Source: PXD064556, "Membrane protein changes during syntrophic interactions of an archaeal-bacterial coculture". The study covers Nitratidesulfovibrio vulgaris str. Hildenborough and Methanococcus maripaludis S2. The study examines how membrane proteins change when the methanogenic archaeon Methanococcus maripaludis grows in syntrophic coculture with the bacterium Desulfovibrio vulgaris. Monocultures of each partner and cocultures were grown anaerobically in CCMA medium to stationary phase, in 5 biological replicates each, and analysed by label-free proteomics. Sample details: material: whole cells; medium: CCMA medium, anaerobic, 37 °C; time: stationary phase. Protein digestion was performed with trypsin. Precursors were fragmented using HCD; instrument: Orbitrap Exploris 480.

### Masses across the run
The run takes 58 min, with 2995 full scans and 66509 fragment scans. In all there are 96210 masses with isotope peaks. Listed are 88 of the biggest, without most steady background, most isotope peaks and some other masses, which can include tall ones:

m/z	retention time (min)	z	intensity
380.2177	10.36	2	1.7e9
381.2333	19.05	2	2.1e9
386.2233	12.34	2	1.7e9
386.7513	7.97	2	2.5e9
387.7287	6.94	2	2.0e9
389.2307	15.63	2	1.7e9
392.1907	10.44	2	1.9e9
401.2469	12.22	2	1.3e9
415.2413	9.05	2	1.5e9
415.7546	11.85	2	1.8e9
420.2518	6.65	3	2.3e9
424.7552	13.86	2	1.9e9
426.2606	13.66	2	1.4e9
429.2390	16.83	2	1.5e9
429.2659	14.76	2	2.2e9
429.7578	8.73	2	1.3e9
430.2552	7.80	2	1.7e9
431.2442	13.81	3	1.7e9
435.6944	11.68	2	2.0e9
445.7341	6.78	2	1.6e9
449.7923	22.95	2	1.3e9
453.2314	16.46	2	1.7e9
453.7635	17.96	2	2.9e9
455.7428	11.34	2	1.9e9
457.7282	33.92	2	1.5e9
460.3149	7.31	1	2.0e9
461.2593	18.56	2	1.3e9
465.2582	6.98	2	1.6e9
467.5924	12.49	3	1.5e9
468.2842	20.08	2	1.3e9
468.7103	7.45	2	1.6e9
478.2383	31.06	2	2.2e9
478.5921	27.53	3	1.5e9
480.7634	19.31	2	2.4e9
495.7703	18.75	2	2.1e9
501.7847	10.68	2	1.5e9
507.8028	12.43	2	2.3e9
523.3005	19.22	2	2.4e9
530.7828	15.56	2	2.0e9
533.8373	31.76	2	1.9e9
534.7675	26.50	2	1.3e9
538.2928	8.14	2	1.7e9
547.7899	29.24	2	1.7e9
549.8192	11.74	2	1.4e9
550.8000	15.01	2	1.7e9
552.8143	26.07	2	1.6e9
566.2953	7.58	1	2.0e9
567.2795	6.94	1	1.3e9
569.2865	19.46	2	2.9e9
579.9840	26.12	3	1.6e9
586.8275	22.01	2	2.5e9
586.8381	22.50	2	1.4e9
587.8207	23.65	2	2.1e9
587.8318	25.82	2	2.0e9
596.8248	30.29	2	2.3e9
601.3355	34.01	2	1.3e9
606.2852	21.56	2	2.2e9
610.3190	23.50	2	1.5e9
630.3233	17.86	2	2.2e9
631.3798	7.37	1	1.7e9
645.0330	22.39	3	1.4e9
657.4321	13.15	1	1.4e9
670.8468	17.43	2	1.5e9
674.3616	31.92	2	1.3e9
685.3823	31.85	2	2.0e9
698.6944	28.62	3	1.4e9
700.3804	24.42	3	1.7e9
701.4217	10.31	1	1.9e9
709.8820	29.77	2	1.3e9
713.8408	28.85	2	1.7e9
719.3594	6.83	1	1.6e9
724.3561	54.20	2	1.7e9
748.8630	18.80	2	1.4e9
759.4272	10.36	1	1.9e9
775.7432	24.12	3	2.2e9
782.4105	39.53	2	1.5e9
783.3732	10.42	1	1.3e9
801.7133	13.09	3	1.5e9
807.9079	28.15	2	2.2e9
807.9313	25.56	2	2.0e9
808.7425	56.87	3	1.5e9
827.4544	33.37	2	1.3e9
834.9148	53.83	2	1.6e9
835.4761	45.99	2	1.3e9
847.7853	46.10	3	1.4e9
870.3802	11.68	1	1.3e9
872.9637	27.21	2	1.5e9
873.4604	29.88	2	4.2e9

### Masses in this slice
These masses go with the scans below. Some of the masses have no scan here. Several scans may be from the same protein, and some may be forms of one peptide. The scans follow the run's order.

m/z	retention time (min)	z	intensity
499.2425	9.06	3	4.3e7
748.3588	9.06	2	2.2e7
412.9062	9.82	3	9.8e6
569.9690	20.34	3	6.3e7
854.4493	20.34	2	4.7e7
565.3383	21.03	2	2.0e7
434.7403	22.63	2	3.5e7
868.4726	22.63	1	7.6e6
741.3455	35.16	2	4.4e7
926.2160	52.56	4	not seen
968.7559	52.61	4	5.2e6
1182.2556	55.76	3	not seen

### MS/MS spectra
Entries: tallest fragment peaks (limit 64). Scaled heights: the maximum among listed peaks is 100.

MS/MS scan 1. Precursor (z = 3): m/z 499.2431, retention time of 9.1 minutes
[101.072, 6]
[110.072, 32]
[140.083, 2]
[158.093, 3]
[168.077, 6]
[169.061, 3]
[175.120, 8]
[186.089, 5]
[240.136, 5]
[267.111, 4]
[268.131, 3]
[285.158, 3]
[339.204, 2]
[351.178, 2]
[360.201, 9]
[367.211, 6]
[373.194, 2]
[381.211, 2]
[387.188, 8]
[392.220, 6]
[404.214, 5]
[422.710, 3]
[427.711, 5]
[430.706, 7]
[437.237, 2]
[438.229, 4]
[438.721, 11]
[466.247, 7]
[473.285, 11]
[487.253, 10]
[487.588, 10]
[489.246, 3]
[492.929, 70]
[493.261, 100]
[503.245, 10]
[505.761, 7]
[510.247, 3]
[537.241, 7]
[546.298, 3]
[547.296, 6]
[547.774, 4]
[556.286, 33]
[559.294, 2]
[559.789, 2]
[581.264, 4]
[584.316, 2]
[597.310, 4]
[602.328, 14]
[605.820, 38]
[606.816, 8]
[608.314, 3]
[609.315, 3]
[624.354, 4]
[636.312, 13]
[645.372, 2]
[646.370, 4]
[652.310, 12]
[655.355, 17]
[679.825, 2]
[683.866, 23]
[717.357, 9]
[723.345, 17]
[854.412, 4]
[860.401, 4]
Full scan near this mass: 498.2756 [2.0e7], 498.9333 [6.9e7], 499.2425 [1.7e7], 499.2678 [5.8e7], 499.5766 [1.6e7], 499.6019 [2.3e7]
Interpretation: HEQAAVHAADGYAR (prob. 99%)
Protein: Acetolactate synthase (ilvB-2, Q3V892, Nitratidesulfovibrio vulgaris)
Fragment annotation: 101.072 [Imm-Q], 110.072 [Imm-H], 158.093 [y1-NH3], 175.120 [y1], 267.111 [b2], 387.188 [b7²⁺], 422.710 [b8²⁺], 430.706 [y8²⁺], 466.247 [y4], 537.241 [b5], 581.264 [y5], 608.314 [a6], 636.312 [b6], 652.310 [y6], 679.825 [y13²⁺], 723.345 [y7], 860.401 [y8]
Apparently also in the isolation window: QGVVTRHDELANR, 3+, precursor 498.93. Ions: 186.089 [b2], 285.158 [b3], 360.201 [y3], 473.285 [y4], 602.328 [y5], 717.357 [y6], 854.412 [y7]

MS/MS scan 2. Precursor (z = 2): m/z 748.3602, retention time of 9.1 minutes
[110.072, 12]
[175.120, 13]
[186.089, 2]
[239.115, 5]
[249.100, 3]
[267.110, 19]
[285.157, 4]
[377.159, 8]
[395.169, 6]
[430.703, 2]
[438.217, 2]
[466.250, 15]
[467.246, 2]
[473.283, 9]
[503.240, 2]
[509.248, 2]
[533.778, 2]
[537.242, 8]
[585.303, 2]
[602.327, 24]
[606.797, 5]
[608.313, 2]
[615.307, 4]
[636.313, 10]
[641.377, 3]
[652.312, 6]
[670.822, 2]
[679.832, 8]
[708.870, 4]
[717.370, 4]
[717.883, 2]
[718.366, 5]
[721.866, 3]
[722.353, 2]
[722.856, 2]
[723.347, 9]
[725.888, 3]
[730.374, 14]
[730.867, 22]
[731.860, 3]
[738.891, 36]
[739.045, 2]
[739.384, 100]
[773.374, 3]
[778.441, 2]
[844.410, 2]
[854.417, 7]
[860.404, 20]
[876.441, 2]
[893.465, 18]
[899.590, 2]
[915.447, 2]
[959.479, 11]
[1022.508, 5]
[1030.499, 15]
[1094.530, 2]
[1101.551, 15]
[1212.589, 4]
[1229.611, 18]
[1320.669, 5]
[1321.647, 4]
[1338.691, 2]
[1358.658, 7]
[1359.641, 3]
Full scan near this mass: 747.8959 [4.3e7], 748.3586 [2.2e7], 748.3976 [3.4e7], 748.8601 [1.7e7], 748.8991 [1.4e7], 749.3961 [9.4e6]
Same neutral mass as scan 1, at another charge and at about the same time. Recurring here: that scan's b5, b6, y1, y6, y7, y8, y8²⁺ and y13²⁺.
Interpretation: HEQAAVHAADGYAR (prob. 99%)
Protein: Acetolactate synthase (ilvB-2, Q3V892, Nitratidesulfovibrio vulgaris)
Fragment annotation: 110.072 [Imm-H], 175.120 [y1], 239.115 [a2], 249.100 [b2-H2O], 267.110 [b2], 377.159 [b3-H2O], 395.169 [b3], 430.703 [y8²⁺], 509.248 [a5], 537.242 [b5], 606.797 [y12-NH3²⁺], 615.307 [y12²⁺], 636.313 [b6], 652.312 [y6], 670.822 [y13-H2O²⁺], 679.832 [y13²⁺], 723.347 [y7], 773.374 [b7], 844.410 [b8], 860.404 [y8], 915.447 [b9], 959.479 [y9], 1101.551 [y11], 1212.589 [y12-NH3], 1229.611 [y12], 1358.658 [y13]
Apparently also in the isolation window: QGVVTRHDELANR, 2+, precursor 747.90. Ions: 186.089 [b2], 285.157 [b3], 473.283 [y4], 602.327 [y5], 641.377 [b6], 778.441 [b7], 854.417 [y7], 893.465 [b8], 1022.508 [b9], 1320.669 [b12]

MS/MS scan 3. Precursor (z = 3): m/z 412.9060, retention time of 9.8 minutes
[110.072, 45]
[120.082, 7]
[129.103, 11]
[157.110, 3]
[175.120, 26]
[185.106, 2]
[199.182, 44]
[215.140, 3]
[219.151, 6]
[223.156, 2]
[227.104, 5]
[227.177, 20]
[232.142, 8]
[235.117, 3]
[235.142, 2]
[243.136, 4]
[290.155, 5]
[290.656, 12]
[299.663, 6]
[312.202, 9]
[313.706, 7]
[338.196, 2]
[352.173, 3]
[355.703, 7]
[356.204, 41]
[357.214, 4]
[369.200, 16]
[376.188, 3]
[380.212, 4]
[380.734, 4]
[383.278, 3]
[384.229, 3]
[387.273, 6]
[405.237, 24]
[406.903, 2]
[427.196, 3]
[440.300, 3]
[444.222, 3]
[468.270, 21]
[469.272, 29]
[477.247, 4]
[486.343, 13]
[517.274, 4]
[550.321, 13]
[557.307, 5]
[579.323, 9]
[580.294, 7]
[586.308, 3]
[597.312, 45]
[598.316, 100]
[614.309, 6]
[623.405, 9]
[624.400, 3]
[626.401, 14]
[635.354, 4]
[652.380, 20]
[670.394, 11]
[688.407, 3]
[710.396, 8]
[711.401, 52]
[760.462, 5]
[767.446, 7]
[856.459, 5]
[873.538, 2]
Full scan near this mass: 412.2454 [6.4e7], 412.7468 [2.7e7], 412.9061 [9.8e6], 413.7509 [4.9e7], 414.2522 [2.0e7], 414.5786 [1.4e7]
Interpretation: HPELHHVLVR (prob. 99%)
Protein: Acetolactate synthase (ilvB-2, Q3V892, Nitratidesulfovibrio vulgaris)
Fragment annotation: 110.072 [Imm-H], 157.110 [y1-H2O], 175.120 [y1], 235.117 [b2], 312.202 [y5²⁺], 376.188 [b6²⁺], 380.734 [y6²⁺], 387.273 [y3], 406.903 [prec-H2O³⁺], 477.247 [b4], 486.343 [y4], 550.321 [y9²⁺], 586.308 [a5], 614.309 [b5], 623.405 [y5], 760.462 [y6], 873.538 [y7]
Apparently also in the isolation window: ILEVHGR, 2+, precursor 412.25. Ions: 227.177 [b2], 232.142 [y2], 369.200 [y3], 468.270 [y4], 597.312 [y5], 710.396 [y6]

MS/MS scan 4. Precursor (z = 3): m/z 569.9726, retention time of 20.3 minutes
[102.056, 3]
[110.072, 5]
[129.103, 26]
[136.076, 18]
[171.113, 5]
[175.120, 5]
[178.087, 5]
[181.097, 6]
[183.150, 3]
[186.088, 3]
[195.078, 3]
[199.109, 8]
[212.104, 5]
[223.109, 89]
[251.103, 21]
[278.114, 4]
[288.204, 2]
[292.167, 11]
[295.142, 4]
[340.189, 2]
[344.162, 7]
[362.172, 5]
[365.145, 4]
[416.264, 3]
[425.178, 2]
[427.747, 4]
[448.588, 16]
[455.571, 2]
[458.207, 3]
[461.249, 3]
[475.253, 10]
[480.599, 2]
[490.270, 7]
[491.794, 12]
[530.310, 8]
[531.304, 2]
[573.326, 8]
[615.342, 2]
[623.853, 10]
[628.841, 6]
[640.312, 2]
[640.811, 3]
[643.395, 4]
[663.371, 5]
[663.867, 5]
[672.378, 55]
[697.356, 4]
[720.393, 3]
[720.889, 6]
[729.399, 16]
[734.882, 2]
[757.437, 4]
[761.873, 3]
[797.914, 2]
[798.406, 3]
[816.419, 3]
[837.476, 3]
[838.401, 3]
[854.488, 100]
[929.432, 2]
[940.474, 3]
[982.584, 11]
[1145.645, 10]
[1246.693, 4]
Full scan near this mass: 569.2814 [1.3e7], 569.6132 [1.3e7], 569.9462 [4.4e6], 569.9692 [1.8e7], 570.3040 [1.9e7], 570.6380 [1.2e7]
Interpretation: SYNPTYKPNLNQIR (prob. 90%)
Protein: Acetolactate synthase (ilvB-2, Q3V892, Nitratidesulfovibrio vulgaris)
Fragment annotation: 136.076 [Imm-Y], 171.113 [int(PT-CO)], 175.120 [y1], 181.097 [int(PT-H2O)], 199.109 [int(PT)], 212.104 [int(NP)], 223.109 [a2], 251.103 [b2], 278.114 [int(YN)], 288.204 [y2], 292.167 [int(YK)], 344.162 [int(PTY-H2O)], 362.172 [int(PTY)], 365.145 [b3], 416.264 [y3], 427.747 [y7²⁺], 448.588 [y11³⁺], 490.270 [int(PTYK)], 491.794 [y8²⁺], 530.310 [y4], 573.326 [y9²⁺], 615.342 [y10-NH3²⁺], 623.853 [y10²⁺], 643.395 [y5], 663.371 [y11-H2O²⁺], 663.867 [y11-NH3²⁺], 672.378 [y11²⁺], 720.393 [y12-H2O²⁺], 720.889 [y12-NH3²⁺], 729.399 [y12²⁺], 757.437 [y6], 854.488 [y7], 982.584 [y8], 1145.645 [y9], 1246.693 [y10]

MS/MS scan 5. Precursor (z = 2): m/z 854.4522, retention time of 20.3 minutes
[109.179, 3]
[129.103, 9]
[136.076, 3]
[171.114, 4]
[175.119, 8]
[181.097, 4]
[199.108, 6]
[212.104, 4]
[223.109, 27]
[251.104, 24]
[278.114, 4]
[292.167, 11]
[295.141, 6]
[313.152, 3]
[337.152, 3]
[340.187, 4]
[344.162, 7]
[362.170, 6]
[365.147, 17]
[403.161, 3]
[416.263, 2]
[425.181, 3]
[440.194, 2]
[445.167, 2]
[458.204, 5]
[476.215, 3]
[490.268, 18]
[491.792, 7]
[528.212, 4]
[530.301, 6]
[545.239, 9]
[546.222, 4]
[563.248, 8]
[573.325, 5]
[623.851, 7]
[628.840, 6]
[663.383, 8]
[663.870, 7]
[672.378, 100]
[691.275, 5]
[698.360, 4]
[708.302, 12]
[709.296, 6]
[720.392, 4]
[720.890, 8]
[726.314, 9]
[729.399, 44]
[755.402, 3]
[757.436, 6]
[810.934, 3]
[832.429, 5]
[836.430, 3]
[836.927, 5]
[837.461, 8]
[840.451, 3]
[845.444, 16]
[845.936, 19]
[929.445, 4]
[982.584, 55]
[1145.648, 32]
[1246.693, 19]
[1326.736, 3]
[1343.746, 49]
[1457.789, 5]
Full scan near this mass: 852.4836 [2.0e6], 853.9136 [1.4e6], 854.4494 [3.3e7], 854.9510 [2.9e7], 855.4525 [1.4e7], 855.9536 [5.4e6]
The same neutral mass as scan 4, at another charge and at about the same time. Shared peaks include that scan's y8, y8²⁺, y9, y9²⁺, y10, y10²⁺, y11²⁺ and y12²⁺.
Interpretation: SYNPTYKPNLNQIR (prob. 99%)
Protein: Acetolactate synthase (ilvB-2, Q3V892, Nitratidesulfovibrio vulgaris)
Fragment annotation: 136.076 [Imm-Y], 171.114 [int(PT-CO)], 175.119 [y1], 181.097 [int(PT-H2O)], 199.108 [int(PT)], 212.104 [int(NP)], 223.109 [a2], 251.104 [b2], 278.114 [int(YN)], 292.167 [int(YK)], 295.141 [int(NPT-H2O)], 313.152 [int(NPT)], 337.152 [a3], 344.162 [int(PTY-H2O)], 362.170 [int(PTY)], 365.147 [b3], 416.263 [y3], 476.215 [int(YNPT)], 490.268 [int(PTYK)], 491.792 [y8²⁺], 530.301 [y4], 545.239 [b5-H2O], 546.222 [b5-NH3], 563.248 [b5], 573.325 [y9²⁺], 623.851 [y10²⁺], 663.870 [y11-NH3²⁺], 672.378 [y11²⁺], 708.302 [b6-H2O], 720.392 [y12-H2O²⁺], 720.890 [y12-NH3²⁺], 726.314 [b6], 729.399 [y12²⁺], 757.436 [y6], 810.934 [y13²⁺], 837.461 [y7-NH3], 845.444 [prec-H2O²⁺], 845.936 [prec-NH3²⁺], 982.584 [y8], 1145.648 [y9], 1246.693 [y10], 1343.746 [y11], 1457.789 [y12]

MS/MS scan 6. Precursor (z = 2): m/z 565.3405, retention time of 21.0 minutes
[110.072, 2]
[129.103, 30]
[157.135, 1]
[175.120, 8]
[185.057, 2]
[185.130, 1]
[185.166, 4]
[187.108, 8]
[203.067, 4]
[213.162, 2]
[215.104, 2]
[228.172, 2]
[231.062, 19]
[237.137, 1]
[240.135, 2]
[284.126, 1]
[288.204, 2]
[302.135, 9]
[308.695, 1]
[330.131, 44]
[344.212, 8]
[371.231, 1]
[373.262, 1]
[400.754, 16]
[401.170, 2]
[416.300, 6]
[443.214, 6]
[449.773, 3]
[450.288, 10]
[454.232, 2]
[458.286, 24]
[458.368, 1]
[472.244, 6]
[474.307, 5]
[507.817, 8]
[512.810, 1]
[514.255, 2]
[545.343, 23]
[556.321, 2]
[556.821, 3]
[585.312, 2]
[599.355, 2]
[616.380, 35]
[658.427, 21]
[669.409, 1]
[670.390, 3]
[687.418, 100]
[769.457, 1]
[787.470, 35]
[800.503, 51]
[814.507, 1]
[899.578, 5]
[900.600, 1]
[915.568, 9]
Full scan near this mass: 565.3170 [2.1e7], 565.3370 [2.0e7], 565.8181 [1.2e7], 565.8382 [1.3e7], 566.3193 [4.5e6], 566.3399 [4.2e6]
Interpretation: DVKELATVVR (prob. 90%)
Protein: Acetolactate synthase (ilvB-2, Q3V892, Nitratidesulfovibrio vulgaris)
Fragment annotation: 175.120 [y1], 187.108 [a2], 215.104 [b2], 371.231 [int(KEL)], 373.262 [y3], 449.773 [y8-NH3²⁺], 454.232 [b4-H2O], 458.286 [y8²⁺], 472.244 [b4], 474.307 [y4], 507.817 [y9²⁺], 545.343 [y5], 556.321 [prec-H2O²⁺], 556.821 [prec-NH3²⁺], 658.427 [y6], 769.457 [y7-H2O], 787.470 [y7], 915.568 [y8]

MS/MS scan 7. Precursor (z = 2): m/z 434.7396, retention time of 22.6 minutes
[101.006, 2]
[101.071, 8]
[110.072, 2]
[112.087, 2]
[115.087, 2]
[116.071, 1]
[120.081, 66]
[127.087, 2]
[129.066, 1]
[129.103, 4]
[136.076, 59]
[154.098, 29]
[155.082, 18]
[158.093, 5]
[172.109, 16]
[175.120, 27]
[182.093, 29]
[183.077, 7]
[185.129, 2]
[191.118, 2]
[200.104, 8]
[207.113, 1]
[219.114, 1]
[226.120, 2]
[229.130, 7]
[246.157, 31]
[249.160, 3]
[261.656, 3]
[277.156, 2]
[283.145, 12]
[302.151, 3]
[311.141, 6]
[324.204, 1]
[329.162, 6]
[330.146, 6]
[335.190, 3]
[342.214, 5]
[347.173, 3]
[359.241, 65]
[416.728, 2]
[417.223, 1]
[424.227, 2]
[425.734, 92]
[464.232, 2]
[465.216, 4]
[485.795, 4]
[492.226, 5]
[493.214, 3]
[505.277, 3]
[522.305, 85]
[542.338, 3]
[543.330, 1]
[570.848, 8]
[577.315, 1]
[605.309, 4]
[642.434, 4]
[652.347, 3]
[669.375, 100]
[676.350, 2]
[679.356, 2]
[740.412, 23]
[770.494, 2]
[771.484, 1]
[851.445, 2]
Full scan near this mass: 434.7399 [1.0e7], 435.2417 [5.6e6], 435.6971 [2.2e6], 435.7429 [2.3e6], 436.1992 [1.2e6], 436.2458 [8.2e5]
Interpretation: QAFYLAR (prob. 99%)
Protein: Acetolactate synthase (ilvB-2, Q3V892, Nitratidesulfovibrio vulgaris)
Fragment annotation: 101.071 [a1], 112.087 [Imm-R-NH3], 120.081 [Imm-F], 136.076 [Imm-Y], 158.093 [y1-NH3], 172.109 [a2], 175.120 [y1], 182.093 [b2-H2O], 183.077 [b2-NH3], 185.129 [int(LA)], 191.118 [int(AF-CO)], 200.104 [b2], 219.114 [int(AF)], 229.130 [y2-NH3], 246.157 [y2], 249.160 [int(YL-CO)], 261.656 [y4²⁺], 277.156 [int(YL)], 283.145 [int(FY-CO)], 311.141 [int(FY)], 329.162 [b3-H2O], 330.146 [b3-NH3], 335.190 [y5²⁺], 342.214 [y3-NH3], 347.173 [b3], 359.241 [y3], 424.227 [int(FYL)], 425.734 [prec-H2O²⁺], 492.226 [b4-H2O], 493.214 [b4-NH3], 505.277 [y4-NH3], 522.305 [y4], 605.309 [b5-H2O], 652.347 [y5-NH3], 669.375 [y5], 676.350 [b6-H2O], 740.412 [y6]

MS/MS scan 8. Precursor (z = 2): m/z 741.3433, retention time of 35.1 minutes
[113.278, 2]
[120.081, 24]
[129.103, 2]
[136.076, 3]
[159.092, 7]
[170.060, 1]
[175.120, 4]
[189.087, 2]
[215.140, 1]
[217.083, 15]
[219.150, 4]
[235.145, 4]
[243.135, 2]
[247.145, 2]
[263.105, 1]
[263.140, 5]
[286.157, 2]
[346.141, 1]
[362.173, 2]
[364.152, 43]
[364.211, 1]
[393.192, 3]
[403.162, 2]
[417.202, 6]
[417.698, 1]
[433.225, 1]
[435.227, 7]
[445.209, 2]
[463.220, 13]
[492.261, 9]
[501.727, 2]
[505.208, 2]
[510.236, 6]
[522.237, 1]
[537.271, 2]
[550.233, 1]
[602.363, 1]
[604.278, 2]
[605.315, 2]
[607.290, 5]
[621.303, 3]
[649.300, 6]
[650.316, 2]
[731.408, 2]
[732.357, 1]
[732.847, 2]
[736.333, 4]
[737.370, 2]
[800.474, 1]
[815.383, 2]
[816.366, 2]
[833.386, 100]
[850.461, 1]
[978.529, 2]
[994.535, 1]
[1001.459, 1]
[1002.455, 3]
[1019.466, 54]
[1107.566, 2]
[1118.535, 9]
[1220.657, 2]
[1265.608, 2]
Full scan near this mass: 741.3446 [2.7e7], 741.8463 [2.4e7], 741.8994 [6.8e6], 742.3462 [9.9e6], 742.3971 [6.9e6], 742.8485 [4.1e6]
Interpretation: TDFVWPEDVSMR (prob. 99%)
Protein: Acetolactate synthase (ilvB-2, Q3V892, Nitratidesulfovibrio vulgaris)
Fragment annotation: 120.081 [Imm-F], 159.092 [Imm-W], 175.120 [y1], 189.087 [a2], 217.083 [b2], 219.150 [int(FV-CO)], 247.145 [int(FV)], 263.105 [int(DF)], 286.157 [int(VW)], 346.141 [b3-H2O], 362.173 [int(DFV)], 364.152 [b3], 393.192 [y3], 433.225 [int(FVW)], 435.227 [a4], 445.209 [b4-H2O], 463.220 [b4], 492.261 [y4], 501.727 [y8-NH3²⁺], 510.236 [y8²⁺], 607.290 [y5], 621.303 [a5], 649.300 [b5], 736.333 [y6], 816.366 [y7-NH3], 833.386 [y7], 1001.459 [y8-H2O], 1019.466 [y8], 1118.535 [y9], 1265.608 [y10]
Apparently also in the isolation window: YVIEGALSIKDQF, 2+, precursor 741.90. Ions: 263.140 [b2], 537.271 [y4], 978.529 [y9], 1107.566 [y10], 1220.657 [y11]

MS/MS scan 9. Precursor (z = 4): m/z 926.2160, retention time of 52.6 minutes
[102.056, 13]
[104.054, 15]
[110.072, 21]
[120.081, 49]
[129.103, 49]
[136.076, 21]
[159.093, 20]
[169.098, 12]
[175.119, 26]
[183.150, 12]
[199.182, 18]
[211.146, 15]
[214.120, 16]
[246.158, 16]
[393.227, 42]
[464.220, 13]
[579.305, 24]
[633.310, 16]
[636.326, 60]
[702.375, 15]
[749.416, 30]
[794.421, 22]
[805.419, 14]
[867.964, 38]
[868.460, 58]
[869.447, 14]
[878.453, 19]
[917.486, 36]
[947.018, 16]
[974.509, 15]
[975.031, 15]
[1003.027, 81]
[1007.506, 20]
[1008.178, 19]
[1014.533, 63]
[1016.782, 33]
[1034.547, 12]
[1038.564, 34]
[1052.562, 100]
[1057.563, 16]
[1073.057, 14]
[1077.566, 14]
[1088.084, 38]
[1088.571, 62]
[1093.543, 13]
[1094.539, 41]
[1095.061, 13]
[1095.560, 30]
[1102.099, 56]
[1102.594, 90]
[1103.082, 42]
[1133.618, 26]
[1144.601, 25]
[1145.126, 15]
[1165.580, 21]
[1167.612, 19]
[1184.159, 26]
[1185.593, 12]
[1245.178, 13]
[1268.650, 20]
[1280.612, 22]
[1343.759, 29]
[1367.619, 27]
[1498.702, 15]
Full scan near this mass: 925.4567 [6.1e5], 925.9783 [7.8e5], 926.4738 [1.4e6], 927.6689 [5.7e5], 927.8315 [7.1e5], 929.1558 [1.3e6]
Interpretation: RAADAFFEAERPLLFVGGGVVMSDASEELGWFAR with an M+1 precursor (prob. 99%)
Protein: Acetolactate synthase (ilvB-2, Q3V892, Nitratidesulfovibrio vulgaris)
Fragment annotation: 102.056 [Imm-E], 104.054 [Imm-M], 120.081 [Imm-F], 159.093 [Imm-W], 175.119 [y1], 183.150 [int(PL-CO)], 211.146 [int(PL)], 214.120 [int(VGG)], 246.158 [y2], 393.227 [y3], 579.305 [y4], 636.326 [y5], 749.416 [y6], 794.421 [b14²⁺], 867.964 [b15²⁺], 868.460 [b15²⁺+i], 878.453 [y7], 917.486 [b16²⁺], 974.509 [b18²⁺], 1003.027 [b19²⁺], 1007.506 [y8], 1052.562 [b20²⁺], 1094.539 [y9], 1102.099 [b21²⁺], 1102.594 [b21²⁺+i], 1165.580 [y10], 1167.612 [b22²⁺], 1268.650 [b24²⁺], 1280.612 [y11], 1367.619 [y12], 1498.702 [y13]

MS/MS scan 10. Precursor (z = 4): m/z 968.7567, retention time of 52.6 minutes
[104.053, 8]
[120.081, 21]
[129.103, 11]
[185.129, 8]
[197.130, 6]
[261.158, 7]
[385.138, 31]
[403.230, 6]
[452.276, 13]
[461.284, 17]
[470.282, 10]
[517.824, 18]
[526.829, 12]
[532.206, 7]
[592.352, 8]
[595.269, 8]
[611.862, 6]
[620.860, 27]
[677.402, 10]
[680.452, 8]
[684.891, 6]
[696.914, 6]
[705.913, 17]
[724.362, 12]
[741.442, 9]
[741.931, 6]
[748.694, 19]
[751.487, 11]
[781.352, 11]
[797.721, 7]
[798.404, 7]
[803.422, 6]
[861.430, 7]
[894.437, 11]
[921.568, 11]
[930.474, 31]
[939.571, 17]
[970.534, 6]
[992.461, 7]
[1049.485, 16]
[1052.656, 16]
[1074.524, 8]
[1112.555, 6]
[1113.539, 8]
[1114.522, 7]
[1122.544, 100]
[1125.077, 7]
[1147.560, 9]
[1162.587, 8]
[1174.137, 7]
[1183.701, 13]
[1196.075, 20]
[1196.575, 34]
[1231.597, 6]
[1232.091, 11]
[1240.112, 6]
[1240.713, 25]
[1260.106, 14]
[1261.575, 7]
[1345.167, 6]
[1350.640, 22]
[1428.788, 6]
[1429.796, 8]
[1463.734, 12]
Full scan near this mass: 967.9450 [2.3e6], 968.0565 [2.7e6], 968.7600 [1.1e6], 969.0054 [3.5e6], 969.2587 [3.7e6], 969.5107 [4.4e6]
Interpretation: TLRIPVASTLMGLGAFPGDDPLWLGMLGMHGTYAANK (prob. 99%)
Protein: Acetolactate synthase (ilvB-2, Q3V892, Nitratidesulfovibrio vulgaris)
Fragment annotation: 104.053 [Imm-M], 120.081 [Imm-F], 129.103 [y1-H2O], 197.130 [b2-H2O], 261.158 [y2], 385.138 [int(PGDD)], 403.230 [y4], 461.284 [b9-H2O²⁺], 470.282 [b9²⁺], 517.824 [b10-H2O²⁺], 526.829 [b10²⁺], 592.352 [b11²⁺], 611.862 [b12-H2O²⁺], 620.860 [b12²⁺], 677.402 [b13²⁺], 680.452 [b6], 696.914 [b14-H2O²⁺], 705.913 [b14²⁺], 724.362 [y7], 741.442 [b15²⁺], 748.694 [y21³⁺], 751.487 [b7], 797.721 [y22³⁺], 861.430 [y8], 921.568 [b9-H2O], 930.474 [y17²⁺], 939.571 [b9], 992.461 [y9], 1049.485 [y10], 1052.656 [b10], 1113.539 [y21-H2O²⁺], 1122.544 [y21²⁺], 1162.587 [y11], 1183.701 [b11], 1196.075 [y22²⁺], 1196.575 [y22²⁺+i], 1231.597 [y23²⁺], 1232.091 [y23²⁺+i], 1240.713 [b12], 1260.106 [y24²⁺], 1345.167 [y26²⁺], 1350.640 [y13], 1463.734 [y14]

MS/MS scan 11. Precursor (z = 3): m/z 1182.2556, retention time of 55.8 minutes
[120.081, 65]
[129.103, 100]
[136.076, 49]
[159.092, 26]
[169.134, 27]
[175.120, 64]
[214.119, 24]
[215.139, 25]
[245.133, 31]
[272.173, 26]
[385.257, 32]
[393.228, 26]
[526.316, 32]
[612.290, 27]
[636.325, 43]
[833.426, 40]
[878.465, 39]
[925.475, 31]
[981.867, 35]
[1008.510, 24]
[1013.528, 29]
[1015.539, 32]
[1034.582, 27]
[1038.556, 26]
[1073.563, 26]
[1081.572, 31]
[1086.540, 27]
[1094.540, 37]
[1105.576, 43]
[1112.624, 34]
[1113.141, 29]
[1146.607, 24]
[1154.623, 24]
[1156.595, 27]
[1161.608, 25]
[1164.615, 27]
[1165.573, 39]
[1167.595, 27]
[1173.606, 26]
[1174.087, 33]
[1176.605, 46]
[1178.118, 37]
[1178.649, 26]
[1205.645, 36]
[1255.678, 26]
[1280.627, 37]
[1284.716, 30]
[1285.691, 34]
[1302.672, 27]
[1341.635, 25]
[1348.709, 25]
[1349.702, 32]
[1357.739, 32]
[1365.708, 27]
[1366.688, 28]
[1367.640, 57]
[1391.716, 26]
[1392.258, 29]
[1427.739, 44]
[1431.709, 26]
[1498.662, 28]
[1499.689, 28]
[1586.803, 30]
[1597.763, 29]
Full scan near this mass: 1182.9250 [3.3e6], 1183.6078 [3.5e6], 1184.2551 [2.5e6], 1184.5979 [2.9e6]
Interpretation: AADAFFEAERPLLFVGGGVVMSDASEELGWFAR (prob. 90%)
Protein: Acetolactate synthase (ilvB-2, Q3V892, Nitratidesulfovibrio vulgaris)
Fragment annotation: 120.081 [Imm-F], 159.092 [Imm-W], 175.120 [y1], 214.119 [int(VGG)], 393.228 [y3], 636.325 [y5], 878.465 [y7], 1015.539 [b20-NH3²⁺], 1094.540 [y9], 1161.608 [y22-H2O²⁺], 1165.573 [y10], 1367.640 [y12], 1431.709 [b13], 1498.662 [y13], 1597.763 [y14]

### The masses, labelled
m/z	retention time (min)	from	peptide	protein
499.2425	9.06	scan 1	HEQAAVHAADGYAR	ilvB-2
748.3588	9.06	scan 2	HEQAAVHAADGYAR	ilvB-2
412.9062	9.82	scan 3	HPELHHVLVR	ilvB-2
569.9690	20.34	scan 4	SYNPTYKPNLNQIR	ilvB-2
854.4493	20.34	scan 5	SYNPTYKPNLNQIR	ilvB-2
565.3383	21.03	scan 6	DVKELATVVR	ilvB-2
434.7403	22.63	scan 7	QAFYLAR	ilvB-2
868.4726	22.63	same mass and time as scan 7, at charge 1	QAFYLAR	ilvB-2
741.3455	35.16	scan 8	TDFVWPEDVSMR	ilvB-2
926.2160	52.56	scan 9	RAADAFFEAERPLLFVGGGVVMSDASEELGWFAR with an M+1 precursor	ilvB-2
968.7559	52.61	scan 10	TLRIPVASTLMGLGAFPGDDPLWLGMLGMHGTYAANK	ilvB-2
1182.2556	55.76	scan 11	AADAFFEAERPLLFVGGGVVMSDASEELGWFAR	ilvB-2

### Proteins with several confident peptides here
- Scans 1, 2, 3, 4, 5, 6, 7, 8, 9, 10 and 11: 9 peptides of Acetolactate synthase (ilvB-2, Q3V892, Nitratidesulfovibrio vulgaris). These scans cover residues 39-62, 133-149 and 169-265 of its 563 residues.